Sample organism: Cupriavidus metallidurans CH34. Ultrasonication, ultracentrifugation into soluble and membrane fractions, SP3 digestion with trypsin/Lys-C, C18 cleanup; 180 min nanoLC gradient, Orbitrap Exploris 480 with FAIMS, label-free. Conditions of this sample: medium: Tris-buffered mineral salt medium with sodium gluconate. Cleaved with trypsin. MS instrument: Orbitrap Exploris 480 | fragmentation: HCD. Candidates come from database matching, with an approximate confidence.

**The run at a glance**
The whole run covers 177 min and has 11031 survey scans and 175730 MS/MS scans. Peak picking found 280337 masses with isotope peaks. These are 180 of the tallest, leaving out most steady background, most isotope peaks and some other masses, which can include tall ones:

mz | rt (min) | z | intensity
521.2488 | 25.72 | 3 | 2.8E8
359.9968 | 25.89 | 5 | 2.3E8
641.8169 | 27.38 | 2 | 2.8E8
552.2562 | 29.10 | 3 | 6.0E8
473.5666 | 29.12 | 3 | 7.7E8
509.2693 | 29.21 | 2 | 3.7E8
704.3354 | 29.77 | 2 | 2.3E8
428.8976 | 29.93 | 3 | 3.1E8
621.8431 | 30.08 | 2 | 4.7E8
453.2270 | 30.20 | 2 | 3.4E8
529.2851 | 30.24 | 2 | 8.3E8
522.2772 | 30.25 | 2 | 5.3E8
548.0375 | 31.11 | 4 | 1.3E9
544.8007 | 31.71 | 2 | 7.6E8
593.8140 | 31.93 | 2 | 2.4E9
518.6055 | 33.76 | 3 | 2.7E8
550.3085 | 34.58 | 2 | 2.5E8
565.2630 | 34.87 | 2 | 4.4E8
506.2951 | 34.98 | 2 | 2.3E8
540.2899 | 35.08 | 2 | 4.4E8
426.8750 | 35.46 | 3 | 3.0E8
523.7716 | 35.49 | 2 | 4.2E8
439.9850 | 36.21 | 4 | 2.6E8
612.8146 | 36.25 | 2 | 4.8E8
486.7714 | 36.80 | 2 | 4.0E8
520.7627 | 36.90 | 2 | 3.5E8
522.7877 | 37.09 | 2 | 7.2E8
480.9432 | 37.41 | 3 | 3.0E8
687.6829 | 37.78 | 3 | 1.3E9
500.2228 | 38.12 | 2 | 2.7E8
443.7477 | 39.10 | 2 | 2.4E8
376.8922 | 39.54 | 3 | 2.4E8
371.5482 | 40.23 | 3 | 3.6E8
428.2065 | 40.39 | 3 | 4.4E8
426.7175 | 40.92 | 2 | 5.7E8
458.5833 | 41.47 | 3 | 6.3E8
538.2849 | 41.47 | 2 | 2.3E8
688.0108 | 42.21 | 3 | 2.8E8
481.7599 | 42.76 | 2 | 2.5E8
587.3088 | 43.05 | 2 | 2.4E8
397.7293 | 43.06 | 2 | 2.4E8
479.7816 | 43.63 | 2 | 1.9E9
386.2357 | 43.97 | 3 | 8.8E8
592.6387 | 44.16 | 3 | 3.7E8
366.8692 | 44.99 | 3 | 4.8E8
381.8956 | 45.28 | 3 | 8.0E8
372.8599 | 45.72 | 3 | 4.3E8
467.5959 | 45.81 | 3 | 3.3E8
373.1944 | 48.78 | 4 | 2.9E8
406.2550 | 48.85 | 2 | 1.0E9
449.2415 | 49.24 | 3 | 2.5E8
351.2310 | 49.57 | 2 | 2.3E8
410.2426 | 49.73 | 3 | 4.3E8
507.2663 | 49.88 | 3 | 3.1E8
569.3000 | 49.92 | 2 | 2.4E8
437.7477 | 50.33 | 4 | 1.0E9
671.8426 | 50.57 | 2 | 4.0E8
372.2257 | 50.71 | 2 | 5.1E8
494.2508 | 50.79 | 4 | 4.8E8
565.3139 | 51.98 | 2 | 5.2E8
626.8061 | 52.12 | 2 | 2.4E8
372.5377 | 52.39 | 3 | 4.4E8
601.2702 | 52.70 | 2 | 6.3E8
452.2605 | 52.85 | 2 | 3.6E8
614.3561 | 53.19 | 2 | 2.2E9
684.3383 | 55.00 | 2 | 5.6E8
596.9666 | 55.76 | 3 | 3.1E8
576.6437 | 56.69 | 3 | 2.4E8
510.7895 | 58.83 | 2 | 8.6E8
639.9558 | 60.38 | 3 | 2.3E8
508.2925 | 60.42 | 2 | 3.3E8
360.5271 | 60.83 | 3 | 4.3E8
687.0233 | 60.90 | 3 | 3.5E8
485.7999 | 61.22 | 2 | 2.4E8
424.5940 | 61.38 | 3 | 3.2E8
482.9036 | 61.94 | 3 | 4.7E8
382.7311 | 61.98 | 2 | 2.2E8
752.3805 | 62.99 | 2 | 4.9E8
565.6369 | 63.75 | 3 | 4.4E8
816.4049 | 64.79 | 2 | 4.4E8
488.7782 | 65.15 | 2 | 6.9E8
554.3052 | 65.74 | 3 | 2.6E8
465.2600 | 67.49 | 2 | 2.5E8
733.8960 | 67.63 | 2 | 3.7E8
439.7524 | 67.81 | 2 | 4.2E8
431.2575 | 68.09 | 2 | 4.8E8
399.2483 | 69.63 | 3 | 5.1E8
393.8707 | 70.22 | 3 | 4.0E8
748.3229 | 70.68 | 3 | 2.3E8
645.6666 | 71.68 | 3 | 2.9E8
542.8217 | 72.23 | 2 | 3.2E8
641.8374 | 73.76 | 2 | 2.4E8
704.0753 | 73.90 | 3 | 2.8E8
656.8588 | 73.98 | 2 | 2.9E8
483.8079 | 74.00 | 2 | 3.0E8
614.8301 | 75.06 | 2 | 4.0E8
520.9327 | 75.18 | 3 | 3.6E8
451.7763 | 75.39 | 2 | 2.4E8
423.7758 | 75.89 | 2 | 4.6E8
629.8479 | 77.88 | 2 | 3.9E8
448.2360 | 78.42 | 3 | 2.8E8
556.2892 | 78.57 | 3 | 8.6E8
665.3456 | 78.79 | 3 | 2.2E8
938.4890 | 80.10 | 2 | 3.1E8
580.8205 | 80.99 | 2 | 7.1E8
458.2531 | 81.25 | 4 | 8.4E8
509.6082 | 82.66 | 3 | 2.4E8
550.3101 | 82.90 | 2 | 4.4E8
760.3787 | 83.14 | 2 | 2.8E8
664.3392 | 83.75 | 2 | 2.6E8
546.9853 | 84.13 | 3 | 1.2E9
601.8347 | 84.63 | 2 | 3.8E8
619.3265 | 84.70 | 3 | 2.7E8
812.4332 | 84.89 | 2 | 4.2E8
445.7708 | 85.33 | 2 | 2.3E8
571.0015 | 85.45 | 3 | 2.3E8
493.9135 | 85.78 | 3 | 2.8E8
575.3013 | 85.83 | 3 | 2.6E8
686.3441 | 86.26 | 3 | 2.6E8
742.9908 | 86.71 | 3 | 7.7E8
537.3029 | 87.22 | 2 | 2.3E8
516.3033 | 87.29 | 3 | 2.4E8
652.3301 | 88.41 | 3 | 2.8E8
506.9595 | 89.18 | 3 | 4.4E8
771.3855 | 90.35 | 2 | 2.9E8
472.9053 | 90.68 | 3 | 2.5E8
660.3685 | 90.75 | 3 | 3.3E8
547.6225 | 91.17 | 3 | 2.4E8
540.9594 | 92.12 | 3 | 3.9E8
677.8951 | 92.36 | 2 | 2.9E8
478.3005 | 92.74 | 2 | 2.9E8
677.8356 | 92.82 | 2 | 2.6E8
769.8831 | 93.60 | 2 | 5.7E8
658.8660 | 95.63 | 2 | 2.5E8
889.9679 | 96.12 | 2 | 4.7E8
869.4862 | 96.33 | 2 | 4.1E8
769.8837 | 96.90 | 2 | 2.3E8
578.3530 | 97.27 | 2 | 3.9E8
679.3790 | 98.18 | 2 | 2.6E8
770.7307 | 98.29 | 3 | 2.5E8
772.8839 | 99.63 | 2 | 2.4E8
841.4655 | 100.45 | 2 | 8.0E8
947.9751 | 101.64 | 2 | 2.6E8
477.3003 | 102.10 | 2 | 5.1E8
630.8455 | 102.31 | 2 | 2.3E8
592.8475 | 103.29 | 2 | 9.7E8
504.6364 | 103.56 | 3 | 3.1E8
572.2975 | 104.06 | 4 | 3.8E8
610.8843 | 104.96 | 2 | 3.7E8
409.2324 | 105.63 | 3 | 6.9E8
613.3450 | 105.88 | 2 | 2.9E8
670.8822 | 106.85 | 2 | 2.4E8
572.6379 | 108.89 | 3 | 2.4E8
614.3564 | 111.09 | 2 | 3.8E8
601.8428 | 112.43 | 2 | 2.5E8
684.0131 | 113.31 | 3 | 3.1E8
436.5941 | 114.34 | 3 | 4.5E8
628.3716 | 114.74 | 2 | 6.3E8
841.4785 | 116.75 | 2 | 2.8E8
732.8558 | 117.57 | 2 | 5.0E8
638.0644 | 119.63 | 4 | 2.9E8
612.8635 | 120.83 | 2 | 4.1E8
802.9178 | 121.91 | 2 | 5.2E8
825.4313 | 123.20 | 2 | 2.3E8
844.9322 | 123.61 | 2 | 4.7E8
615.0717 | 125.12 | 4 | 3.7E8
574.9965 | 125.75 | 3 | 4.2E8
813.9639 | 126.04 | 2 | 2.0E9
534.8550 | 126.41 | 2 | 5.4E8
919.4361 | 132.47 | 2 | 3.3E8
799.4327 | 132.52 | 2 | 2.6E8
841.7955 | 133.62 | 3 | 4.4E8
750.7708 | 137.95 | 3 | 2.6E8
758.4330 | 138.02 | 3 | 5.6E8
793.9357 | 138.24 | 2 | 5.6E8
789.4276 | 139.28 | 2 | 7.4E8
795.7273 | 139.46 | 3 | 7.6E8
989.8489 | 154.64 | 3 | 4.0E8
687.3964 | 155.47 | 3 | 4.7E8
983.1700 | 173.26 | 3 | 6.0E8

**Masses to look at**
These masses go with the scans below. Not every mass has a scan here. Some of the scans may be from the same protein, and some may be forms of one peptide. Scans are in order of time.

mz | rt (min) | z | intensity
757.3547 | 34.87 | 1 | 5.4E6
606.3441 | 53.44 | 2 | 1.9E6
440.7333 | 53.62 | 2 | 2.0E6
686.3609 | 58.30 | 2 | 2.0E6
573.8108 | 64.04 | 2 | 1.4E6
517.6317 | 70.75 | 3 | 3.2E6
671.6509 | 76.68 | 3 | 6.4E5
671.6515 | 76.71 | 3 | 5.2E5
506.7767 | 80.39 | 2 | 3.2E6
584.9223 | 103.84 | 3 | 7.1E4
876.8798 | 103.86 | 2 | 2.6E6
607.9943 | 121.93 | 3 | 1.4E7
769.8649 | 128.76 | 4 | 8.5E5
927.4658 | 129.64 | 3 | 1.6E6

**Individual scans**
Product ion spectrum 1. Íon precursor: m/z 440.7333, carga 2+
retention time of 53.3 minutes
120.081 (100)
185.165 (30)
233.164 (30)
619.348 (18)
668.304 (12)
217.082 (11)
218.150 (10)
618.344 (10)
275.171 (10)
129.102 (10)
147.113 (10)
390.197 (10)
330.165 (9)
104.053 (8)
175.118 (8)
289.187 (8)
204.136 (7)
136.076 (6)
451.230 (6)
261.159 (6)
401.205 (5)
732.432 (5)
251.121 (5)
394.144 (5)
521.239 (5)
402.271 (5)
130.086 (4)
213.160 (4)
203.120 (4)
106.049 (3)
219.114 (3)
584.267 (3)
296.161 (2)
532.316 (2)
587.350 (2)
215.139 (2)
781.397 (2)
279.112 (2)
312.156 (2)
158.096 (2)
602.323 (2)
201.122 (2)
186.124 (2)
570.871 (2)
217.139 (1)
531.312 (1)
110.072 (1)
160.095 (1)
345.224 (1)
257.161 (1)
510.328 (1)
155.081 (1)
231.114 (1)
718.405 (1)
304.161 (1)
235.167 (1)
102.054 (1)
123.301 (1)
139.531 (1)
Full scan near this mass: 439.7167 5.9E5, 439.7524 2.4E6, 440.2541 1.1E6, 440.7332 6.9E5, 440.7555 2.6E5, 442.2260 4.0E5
ID: VIFMDAGK
Confidence: confident
Protein: Glutamate and aspartate transporter subunit ATP-binding component of ABC superfamily (gltL, Q1LRD8)
Fragment assignments: 104.053 = immonium M | 120.081 = immonium F | 129.102 = y1-H2O+ | 130.086 = y1-NH3+ | 147.113 = y1+ | 185.165 = a2+ | 186.124 = y2-H2O+ | 204.136 = y2+ | 213.160 = b2+ | 257.161 = y3-H2O+ | 275.171 = y3+ | 390.197 = y4+ | 394.144 = int FMD | 521.239 = y5+ | 668.304 = y6+ | 781.397 = y7+
Likely interfering peptide: FLSELAAK (2+, m/z 439.75): 218.150 = y2+ | 261.159 = b2+ | 289.187 = y3+ | 402.271 = y4+ | 531.312 = y5+ | 618.344 = y6+

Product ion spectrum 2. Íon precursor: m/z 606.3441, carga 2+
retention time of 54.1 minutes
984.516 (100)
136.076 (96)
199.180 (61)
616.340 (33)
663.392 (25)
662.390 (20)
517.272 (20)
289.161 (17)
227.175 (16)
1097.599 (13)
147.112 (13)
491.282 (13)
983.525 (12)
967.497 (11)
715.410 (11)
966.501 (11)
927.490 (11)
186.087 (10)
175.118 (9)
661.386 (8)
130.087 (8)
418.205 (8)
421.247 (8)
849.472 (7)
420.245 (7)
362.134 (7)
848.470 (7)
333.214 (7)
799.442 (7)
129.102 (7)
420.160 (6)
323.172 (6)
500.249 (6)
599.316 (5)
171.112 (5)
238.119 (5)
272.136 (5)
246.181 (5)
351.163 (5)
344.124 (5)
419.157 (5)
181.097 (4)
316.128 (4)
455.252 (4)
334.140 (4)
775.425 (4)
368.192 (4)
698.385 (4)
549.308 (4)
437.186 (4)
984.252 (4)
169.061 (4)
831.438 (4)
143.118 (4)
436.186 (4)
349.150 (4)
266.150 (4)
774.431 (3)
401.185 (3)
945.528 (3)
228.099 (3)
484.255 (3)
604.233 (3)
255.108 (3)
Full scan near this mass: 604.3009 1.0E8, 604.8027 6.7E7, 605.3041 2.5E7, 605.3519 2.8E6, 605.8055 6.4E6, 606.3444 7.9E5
ID: unassigned

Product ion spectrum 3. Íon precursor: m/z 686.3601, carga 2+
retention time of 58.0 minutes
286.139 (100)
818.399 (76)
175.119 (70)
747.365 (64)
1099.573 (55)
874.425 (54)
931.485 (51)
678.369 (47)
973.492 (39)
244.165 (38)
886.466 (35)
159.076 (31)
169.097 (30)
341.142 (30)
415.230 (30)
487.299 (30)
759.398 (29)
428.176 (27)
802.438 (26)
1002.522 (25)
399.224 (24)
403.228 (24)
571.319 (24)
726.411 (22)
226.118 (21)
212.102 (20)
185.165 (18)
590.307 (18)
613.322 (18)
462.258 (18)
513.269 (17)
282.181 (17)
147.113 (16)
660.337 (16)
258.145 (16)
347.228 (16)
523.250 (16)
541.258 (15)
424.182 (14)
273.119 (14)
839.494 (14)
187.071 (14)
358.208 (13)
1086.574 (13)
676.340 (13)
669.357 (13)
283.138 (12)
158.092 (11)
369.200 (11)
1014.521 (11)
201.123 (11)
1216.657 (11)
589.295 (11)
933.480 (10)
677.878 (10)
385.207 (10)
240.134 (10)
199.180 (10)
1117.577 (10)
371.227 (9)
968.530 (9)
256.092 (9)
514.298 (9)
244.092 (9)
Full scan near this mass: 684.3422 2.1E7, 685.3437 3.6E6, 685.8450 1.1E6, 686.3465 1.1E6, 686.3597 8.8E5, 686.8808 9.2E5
ID: GDILVDGTSVGNPK
Confidence: confident
Protein: Glutamate and aspartate transporter subunit ATP-binding component of ABC superfamily (gltL, Q1LRD8)
Fragment assignments: 147.113 = y1+ | 244.165 = y2+ | 258.145 = a3+ | 286.139 = b3+ | 358.208 = y3+ | 371.227 = a4+ | 385.207 = int LVDG | 399.224 = b4+ | 415.230 = y4+ | 514.298 = y5+ | 613.322 = b6+ | 759.398 = y8+ | 874.425 = y9+ | 973.492 = y10+ | 1086.574 = y11+

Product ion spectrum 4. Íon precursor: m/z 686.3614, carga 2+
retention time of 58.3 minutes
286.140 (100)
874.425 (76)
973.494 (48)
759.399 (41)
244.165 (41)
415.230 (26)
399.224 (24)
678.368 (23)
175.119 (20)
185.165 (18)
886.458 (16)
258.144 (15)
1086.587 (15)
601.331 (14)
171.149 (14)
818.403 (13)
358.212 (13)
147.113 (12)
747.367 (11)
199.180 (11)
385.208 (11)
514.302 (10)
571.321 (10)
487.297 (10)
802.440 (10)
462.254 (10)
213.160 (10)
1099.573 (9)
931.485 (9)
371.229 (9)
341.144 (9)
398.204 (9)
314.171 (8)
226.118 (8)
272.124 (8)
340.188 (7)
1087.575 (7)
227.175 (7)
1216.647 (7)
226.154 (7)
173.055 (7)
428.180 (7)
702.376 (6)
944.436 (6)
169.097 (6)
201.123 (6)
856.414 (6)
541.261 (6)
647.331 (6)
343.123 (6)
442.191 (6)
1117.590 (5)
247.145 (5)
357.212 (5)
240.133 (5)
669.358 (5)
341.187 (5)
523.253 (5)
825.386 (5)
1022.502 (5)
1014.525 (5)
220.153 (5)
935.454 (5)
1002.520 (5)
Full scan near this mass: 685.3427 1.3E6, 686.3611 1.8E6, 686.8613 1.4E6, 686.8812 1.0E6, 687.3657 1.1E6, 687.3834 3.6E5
The same precursor as scan 3 and at about the same time. Shared peaks include that scan's y2+, y3+, y4+, y5+, y8+, y9+, y10+ and y11+.
ID: GDILVDGTSVGNPK
Confidence: confident
Protein: Glutamate and aspartate transporter subunit ATP-binding component of ABC superfamily (gltL, Q1LRD8)
Fragment assignments: 147.113 = y1+ | 173.055 = b2+ | 185.165 = int LV-CO | 199.180 = int IL-CO | 213.160 = int LV | 226.154 = y2-H2O+ | 227.175 = int IL | 244.165 = y2+ | 258.144 = a3+ | 272.124 = int VDG | 286.140 = b3+ | 341.187 = y3-NH3+ | 358.212 = y3+ | 371.229 = a4+ | 385.208 = int LVDG | 398.204 = y4-NH3+ | 399.224 = b4+ | 415.230 = y4+ | 514.302 = y5+ | 601.331 = y6+ | 702.376 = y7+ | 759.399 = y8+ | 856.414 = y9-H2O+ | 874.425 = y9+ | 973.494 = y10+ | 1086.587 = y11+

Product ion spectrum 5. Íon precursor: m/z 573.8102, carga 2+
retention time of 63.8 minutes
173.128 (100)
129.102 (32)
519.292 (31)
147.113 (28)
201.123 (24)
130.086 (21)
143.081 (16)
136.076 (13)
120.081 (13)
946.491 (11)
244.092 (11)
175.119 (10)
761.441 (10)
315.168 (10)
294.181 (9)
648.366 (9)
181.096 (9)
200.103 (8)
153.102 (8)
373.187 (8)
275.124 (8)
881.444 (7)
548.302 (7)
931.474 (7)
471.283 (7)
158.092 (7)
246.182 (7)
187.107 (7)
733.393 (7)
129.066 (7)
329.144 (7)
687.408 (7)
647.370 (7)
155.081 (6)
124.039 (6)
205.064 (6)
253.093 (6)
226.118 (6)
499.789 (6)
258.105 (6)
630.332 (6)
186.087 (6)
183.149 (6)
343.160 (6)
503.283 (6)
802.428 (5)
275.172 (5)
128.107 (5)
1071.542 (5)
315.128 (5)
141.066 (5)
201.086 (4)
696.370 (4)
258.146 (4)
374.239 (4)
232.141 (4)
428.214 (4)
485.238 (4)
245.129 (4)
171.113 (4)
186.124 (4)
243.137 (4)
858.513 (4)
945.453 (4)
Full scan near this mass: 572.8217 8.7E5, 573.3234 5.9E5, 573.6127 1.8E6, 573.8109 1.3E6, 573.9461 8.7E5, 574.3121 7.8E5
ID: TVNALEPFQK
Confidence: confident
Protein: Glutamate and aspartate transporter subunit ATP-binding component of ABC superfamily (gltL, Q1LRD8)
Fragment assignments: 120.081 = immonium F | 129.102 = y1-H2O+ | 130.086 = y1-NH3+ | 147.113 = y1+ | 158.092 = int NA-CO | 173.128 = a2+ | 186.087 = int NA | 201.123 = b2+ | 245.129 = int PF | 258.146 = y2-NH3+ | 275.172 = y2+ | 315.168 = b3+ | 373.187 = int PFQ | 428.214 = int NALE | 519.292 = y4+ | 946.491 = y8+

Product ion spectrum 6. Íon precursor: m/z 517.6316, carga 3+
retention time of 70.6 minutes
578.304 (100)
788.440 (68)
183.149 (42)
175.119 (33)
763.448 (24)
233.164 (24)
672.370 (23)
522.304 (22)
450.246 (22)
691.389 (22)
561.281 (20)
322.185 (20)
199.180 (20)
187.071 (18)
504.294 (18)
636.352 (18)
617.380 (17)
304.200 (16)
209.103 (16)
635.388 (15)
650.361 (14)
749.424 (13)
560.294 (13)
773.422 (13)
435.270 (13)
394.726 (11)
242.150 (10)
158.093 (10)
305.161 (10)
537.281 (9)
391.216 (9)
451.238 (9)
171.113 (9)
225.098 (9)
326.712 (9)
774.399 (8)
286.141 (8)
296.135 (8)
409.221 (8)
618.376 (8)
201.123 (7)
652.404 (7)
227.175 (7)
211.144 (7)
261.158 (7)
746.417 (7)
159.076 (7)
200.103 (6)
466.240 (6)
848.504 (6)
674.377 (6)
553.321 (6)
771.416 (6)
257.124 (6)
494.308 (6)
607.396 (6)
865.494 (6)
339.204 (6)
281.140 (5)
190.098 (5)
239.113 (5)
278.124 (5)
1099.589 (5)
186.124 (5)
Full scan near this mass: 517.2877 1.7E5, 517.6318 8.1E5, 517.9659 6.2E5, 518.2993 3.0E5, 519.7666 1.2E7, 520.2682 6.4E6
ID: LLAHSIQPIQQFR
Confidence: confident
Protein: HTH OST-type domain-containing protein (Rmet_3395, Q1LHV9)
Fragment assignments: 158.093 = y1-NH3+ | 175.119 = y1+ | 183.149 = int PI-CO | 199.180 = a2+ | 201.123 = int SI | 209.103 = int AH | 211.144 = int PI | 225.098 = int HS | 227.175 = b2+ | 242.150 = int IQ | 257.124 = int QQ | 278.124 = int AHS-H2O | 281.140 = y4-NH3++ | 296.135 = int AHS | 305.161 = y2-NH3+ | 322.185 = y2+ | 339.204 = int IQP | 394.726 = y6++ | 409.221 = int LAHS | 435.270 = b4+ | 450.246 = y3+ | 466.240 = int HSIQ | 494.308 = a5+ | 504.294 = b5-H2O+ | 522.304 = b5+ | 560.294 = y4-H2O+ | 561.281 = y4-NH3+ | 578.304 = y4+ | 607.396 = a6+ | 617.380 = b6-H2O+ | 635.388 = b6+ | 691.389 = y5+ | 746.417 = b7-NH3+ | 763.448 = b7+ | 771.416 = y6-NH3+ | 788.440 = y6+ | 1099.589 = y9-NH3+

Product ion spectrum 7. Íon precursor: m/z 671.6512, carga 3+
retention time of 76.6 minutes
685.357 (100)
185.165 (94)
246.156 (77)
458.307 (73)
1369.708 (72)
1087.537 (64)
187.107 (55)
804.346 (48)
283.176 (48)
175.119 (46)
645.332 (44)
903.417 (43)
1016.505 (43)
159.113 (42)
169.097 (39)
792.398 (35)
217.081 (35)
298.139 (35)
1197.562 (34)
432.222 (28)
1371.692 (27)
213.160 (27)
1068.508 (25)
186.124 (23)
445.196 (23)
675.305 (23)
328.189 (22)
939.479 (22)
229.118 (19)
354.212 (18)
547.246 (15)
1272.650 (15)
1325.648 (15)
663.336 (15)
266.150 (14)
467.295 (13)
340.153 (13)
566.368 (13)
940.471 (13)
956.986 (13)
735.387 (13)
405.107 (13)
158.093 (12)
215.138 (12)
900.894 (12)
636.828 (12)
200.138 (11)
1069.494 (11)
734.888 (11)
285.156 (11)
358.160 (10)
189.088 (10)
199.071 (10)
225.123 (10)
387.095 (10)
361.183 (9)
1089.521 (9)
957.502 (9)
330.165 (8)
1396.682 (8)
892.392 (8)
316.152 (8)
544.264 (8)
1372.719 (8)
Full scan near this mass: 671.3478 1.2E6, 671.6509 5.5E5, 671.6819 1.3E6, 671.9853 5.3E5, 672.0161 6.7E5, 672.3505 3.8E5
ID: IVEDC(cam)AKEEFFGNIDAR
Confidence: confident
Protein: Glutamate and aspartate transporter subunit ATP-binding component of ABC superfamily (gltL, Q1LRD8)
Fragment assignments: 158.093 = y1-NH3+ | 175.119 = y1+ | 185.165 = a2+ | 213.160 = b2+ | 246.156 = y2+ | 285.156 = int GNI | 361.183 = y3+ | 387.095 = int EDC(cam)-H2O | 405.107 = int EDC(cam) | 432.222 = int FGNI | 645.332 = y6+ | 663.336 = y11++ | 792.398 = y7+ | 892.392 = y15-NH3++ | 900.894 = y15++ | 939.479 = y8+ | 1068.508 = y9+ | 1197.562 = y10+ | 1325.648 = y11+ | 1396.682 = y12+

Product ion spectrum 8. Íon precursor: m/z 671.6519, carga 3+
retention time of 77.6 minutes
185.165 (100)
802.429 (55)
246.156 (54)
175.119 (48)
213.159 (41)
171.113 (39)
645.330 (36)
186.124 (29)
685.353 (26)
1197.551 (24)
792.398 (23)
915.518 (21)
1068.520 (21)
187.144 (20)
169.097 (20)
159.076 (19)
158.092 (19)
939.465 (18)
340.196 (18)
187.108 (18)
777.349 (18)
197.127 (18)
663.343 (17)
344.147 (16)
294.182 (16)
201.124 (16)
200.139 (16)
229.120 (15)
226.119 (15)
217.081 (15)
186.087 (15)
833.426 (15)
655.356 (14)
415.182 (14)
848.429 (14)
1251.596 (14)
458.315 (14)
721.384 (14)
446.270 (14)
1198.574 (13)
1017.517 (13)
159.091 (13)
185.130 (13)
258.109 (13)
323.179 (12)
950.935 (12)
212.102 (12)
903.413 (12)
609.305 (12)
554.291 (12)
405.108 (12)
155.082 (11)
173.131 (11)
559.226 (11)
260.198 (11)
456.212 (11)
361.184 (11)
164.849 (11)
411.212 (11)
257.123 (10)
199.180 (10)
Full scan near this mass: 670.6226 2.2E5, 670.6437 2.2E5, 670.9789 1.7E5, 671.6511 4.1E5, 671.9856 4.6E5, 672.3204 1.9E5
Same precursor as scan 7. The peaks in common include that scan's b2+, y1+, y2+, y3+, y6+, y7+, y8+ and y10+.
ID: IVEDC(cam)AKEEFFGNIDAR
Confidence: confident
Protein: Glutamate and aspartate transporter subunit ATP-binding component of ABC superfamily (gltL, Q1LRD8)
Fragment assignments: 158.092 = y1-NH3+ | 175.119 = y1+ | 185.165 = a2+ | 213.159 = b2+ | 229.120 = y4-NH3++ | 246.156 = y2+ | 344.147 = int VED | 361.184 = y3+ | 405.108 = int EDC(cam) | 645.330 = y6+ | 792.398 = y7+ | 939.465 = y8+ | 1197.551 = y10+

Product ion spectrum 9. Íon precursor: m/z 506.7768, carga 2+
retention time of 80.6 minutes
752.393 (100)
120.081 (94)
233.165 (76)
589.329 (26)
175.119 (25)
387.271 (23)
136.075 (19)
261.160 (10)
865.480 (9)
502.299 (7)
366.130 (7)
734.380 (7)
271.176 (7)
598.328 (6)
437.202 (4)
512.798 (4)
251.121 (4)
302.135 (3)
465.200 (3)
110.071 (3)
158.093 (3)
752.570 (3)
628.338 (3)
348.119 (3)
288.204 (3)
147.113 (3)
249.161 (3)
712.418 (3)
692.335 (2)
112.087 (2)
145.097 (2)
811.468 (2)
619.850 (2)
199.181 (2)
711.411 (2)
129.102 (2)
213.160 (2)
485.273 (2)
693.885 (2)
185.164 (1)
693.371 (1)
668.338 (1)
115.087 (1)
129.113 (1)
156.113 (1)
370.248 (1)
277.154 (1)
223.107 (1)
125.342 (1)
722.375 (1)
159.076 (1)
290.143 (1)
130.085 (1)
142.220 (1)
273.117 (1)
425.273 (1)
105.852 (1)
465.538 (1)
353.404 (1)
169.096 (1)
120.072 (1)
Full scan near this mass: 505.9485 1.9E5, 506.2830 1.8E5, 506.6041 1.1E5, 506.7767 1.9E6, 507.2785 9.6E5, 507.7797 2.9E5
ID: FIYSDVLR
Confidence: confident
Protein: HTH OST-type domain-containing protein (Rmet_3395, Q1LHV9)
Fragment assignments: 112.087 = immonium R-NH3 | 120.081 = immonium F | 129.113 = immonium R | 136.075 = immonium Y | 158.093 = y1-NH3+ | 175.119 = y1+ | 185.164 = int VL-CO | 213.160 = int VL | 233.165 = a2+ | 249.161 = int IY-CO | 261.160 = b2+ | 271.176 = y2-NH3+ | 277.154 = int IY | 288.204 = y2+ | 302.135 = int SDV | 348.119 = int YSD-H2O | 366.130 = int YSD | 370.248 = y3-NH3+ | 387.271 = y3+ | 465.200 = int YSDV | 485.273 = y4-NH3+ | 502.299 = y4+ | 589.329 = y5+ | 734.380 = y6-H2O+ | 752.393 = y6+ | 865.480 = y7+

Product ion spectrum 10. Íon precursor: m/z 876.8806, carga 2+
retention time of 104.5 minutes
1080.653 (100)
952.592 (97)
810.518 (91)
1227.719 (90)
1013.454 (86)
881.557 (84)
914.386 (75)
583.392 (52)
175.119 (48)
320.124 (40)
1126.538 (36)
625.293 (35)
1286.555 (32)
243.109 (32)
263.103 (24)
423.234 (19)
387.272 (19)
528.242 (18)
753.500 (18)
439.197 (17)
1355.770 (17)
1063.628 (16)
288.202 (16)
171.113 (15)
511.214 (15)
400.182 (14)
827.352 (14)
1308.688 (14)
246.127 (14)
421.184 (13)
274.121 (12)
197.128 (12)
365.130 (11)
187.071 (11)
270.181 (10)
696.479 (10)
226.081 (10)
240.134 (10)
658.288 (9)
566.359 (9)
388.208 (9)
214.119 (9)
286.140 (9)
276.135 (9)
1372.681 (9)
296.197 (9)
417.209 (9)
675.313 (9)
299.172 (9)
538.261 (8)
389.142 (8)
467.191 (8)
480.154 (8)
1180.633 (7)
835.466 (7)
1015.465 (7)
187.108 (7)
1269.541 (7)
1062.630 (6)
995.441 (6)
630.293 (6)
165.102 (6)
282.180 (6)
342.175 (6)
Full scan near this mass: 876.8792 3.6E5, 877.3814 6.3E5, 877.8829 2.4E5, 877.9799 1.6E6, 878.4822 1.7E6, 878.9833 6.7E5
ID: FDGFC(cam)IVSSDSDFTR
Confidence: confident
Protein: HTH OST-type domain-containing protein (Rmet_3395, Q1LHV9)
Fragment assignments: 175.119 = y1+ | 263.103 = b2+ | 320.124 = b3+ | 365.130 = int GFC(cam) | 423.234 = y3+ | 439.197 = a4+ | 467.191 = b4+ | 480.154 = int DGFC(cam) | 538.261 = y4+ | 625.293 = y5+ | 827.352 = y7+ | 914.386 = y8+ | 995.441 = b9-H2O+ | 1126.538 = y10+ | 1269.541 = y11-NH3+ | 1286.555 = y11+

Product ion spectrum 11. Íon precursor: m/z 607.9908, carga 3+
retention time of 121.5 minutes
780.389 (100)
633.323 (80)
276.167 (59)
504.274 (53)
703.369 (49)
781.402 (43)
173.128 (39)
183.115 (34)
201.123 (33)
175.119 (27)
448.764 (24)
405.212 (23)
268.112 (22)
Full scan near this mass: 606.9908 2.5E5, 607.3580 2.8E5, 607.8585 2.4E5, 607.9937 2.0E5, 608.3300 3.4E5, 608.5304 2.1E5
ID: LSELVTATNLFEVETR
Confidence: fairly confident
Protein: HTH OST-type domain-containing protein (Rmet_3395, Q1LHV9)
Fragment assignments: 173.128 = a2+ | 175.119 = y1+ | 183.115 = b2-H2O+ | 201.123 = b2+ | 276.167 = y2+ | 405.212 = y3+ | 504.274 = y4+ | 633.323 = y5+ | 780.389 = y6+

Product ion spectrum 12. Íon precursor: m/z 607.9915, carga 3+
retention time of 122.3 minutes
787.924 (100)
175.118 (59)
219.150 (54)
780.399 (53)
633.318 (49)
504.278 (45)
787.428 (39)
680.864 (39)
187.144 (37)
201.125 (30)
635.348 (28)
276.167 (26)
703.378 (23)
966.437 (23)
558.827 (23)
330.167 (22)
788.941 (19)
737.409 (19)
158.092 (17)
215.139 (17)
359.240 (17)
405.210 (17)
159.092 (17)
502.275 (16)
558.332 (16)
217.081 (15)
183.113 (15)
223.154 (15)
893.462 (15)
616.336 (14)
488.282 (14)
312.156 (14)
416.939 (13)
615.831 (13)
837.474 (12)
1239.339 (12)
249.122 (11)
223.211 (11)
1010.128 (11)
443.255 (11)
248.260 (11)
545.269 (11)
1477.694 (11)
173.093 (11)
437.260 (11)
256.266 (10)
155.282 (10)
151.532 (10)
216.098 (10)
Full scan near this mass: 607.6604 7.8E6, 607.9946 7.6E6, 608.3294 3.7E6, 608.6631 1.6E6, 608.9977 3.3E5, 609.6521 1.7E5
The same precursor as scan 11. Shared peaks include scan 11's b2+, y1+, y2+, y3+, y4+, y5+ and y6+.
ID: LSELVTATNLFEVETR
Confidence: confident
Protein: HTH OST-type domain-containing protein (Rmet_3395, Q1LHV9)
Fragment assignments: 158.092 = y1-NH3+ | 175.118 = y1+ | 183.113 = b2-H2O+ | 201.125 = b2+ | 276.167 = y2+ | 312.156 = b3-H2O+ | 330.167 = b3+ | 405.210 = y3+ | 443.255 = b4+ | 504.278 = y4+ | 633.318 = y5+ | 780.399 = y6+ | 893.462 = y7+

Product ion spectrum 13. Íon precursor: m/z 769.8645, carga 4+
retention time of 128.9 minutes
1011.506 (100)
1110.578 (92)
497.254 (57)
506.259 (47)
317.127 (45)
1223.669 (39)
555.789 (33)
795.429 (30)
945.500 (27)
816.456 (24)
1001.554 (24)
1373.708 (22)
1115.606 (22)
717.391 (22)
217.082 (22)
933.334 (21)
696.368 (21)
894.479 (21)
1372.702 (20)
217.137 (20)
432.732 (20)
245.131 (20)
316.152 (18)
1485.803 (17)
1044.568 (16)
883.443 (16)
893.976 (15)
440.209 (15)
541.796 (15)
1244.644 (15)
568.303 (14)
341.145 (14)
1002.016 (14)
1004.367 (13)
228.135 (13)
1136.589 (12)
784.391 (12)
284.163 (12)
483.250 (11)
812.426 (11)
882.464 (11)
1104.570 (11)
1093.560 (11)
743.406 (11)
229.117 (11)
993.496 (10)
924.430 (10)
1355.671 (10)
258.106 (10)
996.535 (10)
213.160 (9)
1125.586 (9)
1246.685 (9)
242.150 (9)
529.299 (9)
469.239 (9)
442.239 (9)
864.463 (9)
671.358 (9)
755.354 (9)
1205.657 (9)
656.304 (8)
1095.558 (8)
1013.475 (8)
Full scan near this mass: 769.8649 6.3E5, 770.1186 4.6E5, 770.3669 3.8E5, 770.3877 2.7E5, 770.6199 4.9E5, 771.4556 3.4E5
ID: VTEEEDDDAAGSASTLIQEAVEVSTERPK
Confidence: fairly confident
Protein: HTH OST-type domain-containing protein (Rmet_3395, Q1LHV9)
Fragment assignments: 717.391 = y6+ | 743.406 = y13++ | 816.456 = y7+ | 893.976 = y16++ | 894.479 = y16++ M+1 | 933.334 = b8+ | 945.500 = y8+ | 1004.367 = b9+ | 1044.568 = y9+ | 1115.606 = y10+ | 1244.644 = y11+ | 1355.671 = y12-NH3+ | 1372.702 = y12+ | 1373.708 = y12+ M+1 | 1485.803 = y13+

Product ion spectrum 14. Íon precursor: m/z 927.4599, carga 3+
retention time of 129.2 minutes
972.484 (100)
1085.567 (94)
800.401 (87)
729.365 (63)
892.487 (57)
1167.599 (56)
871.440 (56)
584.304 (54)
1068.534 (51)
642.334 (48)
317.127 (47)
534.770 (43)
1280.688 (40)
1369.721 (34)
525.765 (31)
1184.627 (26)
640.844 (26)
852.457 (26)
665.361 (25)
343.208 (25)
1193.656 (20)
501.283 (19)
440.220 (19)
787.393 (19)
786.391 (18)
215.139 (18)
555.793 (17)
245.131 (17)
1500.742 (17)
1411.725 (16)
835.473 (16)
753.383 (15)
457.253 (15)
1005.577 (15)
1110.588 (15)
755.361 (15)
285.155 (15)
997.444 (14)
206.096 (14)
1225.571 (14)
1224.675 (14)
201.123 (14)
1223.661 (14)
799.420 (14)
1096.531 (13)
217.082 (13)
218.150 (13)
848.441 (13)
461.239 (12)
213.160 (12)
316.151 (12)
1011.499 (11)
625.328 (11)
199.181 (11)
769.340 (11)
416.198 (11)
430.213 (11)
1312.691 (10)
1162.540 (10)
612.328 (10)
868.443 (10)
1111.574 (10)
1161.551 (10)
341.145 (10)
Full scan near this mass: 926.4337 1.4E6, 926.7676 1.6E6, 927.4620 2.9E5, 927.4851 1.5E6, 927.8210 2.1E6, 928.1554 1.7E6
ID: LLQSASQAVSDEDGWSTLGGIGNYIAK
Confidence: fairly confident
Protein: HTH OST-type domain-containing protein (Rmet_3395, Q1LHV9)
Fragment assignments: 199.181 = a2+ | 201.123 = y2-NH3+ | 218.150 = y2+ | 665.361 = y6+ | 799.420 = b8+ | 835.473 = y8+ | 892.487 = y9+ | 1005.577 = y10+ | 1161.551 = y23-NH3++ | 1193.656 = y12+

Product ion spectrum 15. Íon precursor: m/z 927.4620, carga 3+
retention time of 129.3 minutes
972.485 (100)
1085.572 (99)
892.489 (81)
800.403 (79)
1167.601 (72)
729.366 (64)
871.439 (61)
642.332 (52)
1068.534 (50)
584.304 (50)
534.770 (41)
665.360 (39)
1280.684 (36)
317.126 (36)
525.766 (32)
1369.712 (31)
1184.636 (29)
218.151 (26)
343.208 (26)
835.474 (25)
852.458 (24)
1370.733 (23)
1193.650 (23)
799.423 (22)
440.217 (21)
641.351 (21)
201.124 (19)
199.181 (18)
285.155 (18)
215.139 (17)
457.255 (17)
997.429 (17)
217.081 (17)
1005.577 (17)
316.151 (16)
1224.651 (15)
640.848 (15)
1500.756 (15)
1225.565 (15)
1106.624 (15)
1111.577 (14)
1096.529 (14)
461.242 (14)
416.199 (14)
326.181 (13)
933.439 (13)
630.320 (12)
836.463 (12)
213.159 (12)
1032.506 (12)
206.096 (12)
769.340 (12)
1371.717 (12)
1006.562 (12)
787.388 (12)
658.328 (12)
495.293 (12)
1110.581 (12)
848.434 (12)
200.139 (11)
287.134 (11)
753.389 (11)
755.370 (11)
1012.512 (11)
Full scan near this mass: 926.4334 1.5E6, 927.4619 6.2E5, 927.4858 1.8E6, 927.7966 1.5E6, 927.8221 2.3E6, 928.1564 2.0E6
Same precursor as scan 14 and at about the same time. Shared peaks include that scan's b8+, y2+, y6+, y8+, y9+, y10+ and y12+.
ID: LLQSASQAVSDEDGWSTLGGIGNYIAK
Confidence: fairly confident
Protein: HTH OST-type domain-containing protein (Rmet_3395, Q1LHV9)
Fragment assignments: 199.181 = a2+ | 200.139 = y2-H2O+ | 201.124 = y2-NH3+ | 218.151 = y2+ | 495.293 = b5-H2O+ | 665.360 = y6+ | 799.423 = b8+ | 835.474 = y8+ | 892.489 = y9+ | 933.439 = y18-NH3++ | 1005.577 = y10+ | 1106.624 = y11+ | 1193.650 = y12+

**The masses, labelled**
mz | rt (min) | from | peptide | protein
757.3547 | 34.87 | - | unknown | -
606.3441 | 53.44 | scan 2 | unknown | -
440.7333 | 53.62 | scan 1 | VIFMDAGK | gltL
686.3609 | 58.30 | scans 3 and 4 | GDILVDGTSVGNPK | gltL
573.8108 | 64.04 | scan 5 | TVNALEPFQK | gltL
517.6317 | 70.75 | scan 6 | LLAHSIQPIQQFR | HTH OST-type domain-containing protein (Q1LHV9)
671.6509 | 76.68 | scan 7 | IVEDC(cam)AKEEFFGNIDAR | gltL
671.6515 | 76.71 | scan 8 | IVEDC(cam)AKEEFFGNIDAR | gltL
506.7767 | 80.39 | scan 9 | FIYSDVLR | HTH OST-type domain-containing protein (Q1LHV9)
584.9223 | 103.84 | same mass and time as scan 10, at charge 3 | FDGFC(cam)IVSSDSDFTR | HTH OST-type domain-containing protein (Q1LHV9)
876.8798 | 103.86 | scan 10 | FDGFC(cam)IVSSDSDFTR | HTH OST-type domain-containing protein (Q1LHV9)
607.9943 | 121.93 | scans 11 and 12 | LSELVTATNLFEVETR | HTH OST-type domain-containing protein (Q1LHV9)
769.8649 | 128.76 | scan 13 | VTEEEDDDAAGSASTLIQEAVEVSTERPK | HTH OST-type domain-containing protein (Q1LHV9)
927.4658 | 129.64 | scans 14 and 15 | LLQSASQAVSDEDGWSTLGGIGNYIAK | HTH OST-type domain-containing protein (Q1LHV9)

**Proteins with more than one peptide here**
- Scans 1, 3, 4, 5, 7 and 8: 4 peptides of Glutamate and aspartate transporter subunit ATP-binding component of ABC superfamily (gltL, Q1LRD8). These scans cover residues 46-69 and 206-230 of its 244 residues.
- Scans 6, 9, 10, 11, 12, 13, 14 and 15: 6 peptides of HTH OST-type domain-containing protein (Rmet_3395, Q1LHV9). These scans cover residues 59-71, 96-110, 141-148, 181-207, 222-237 and 324-352 of its 432 residues.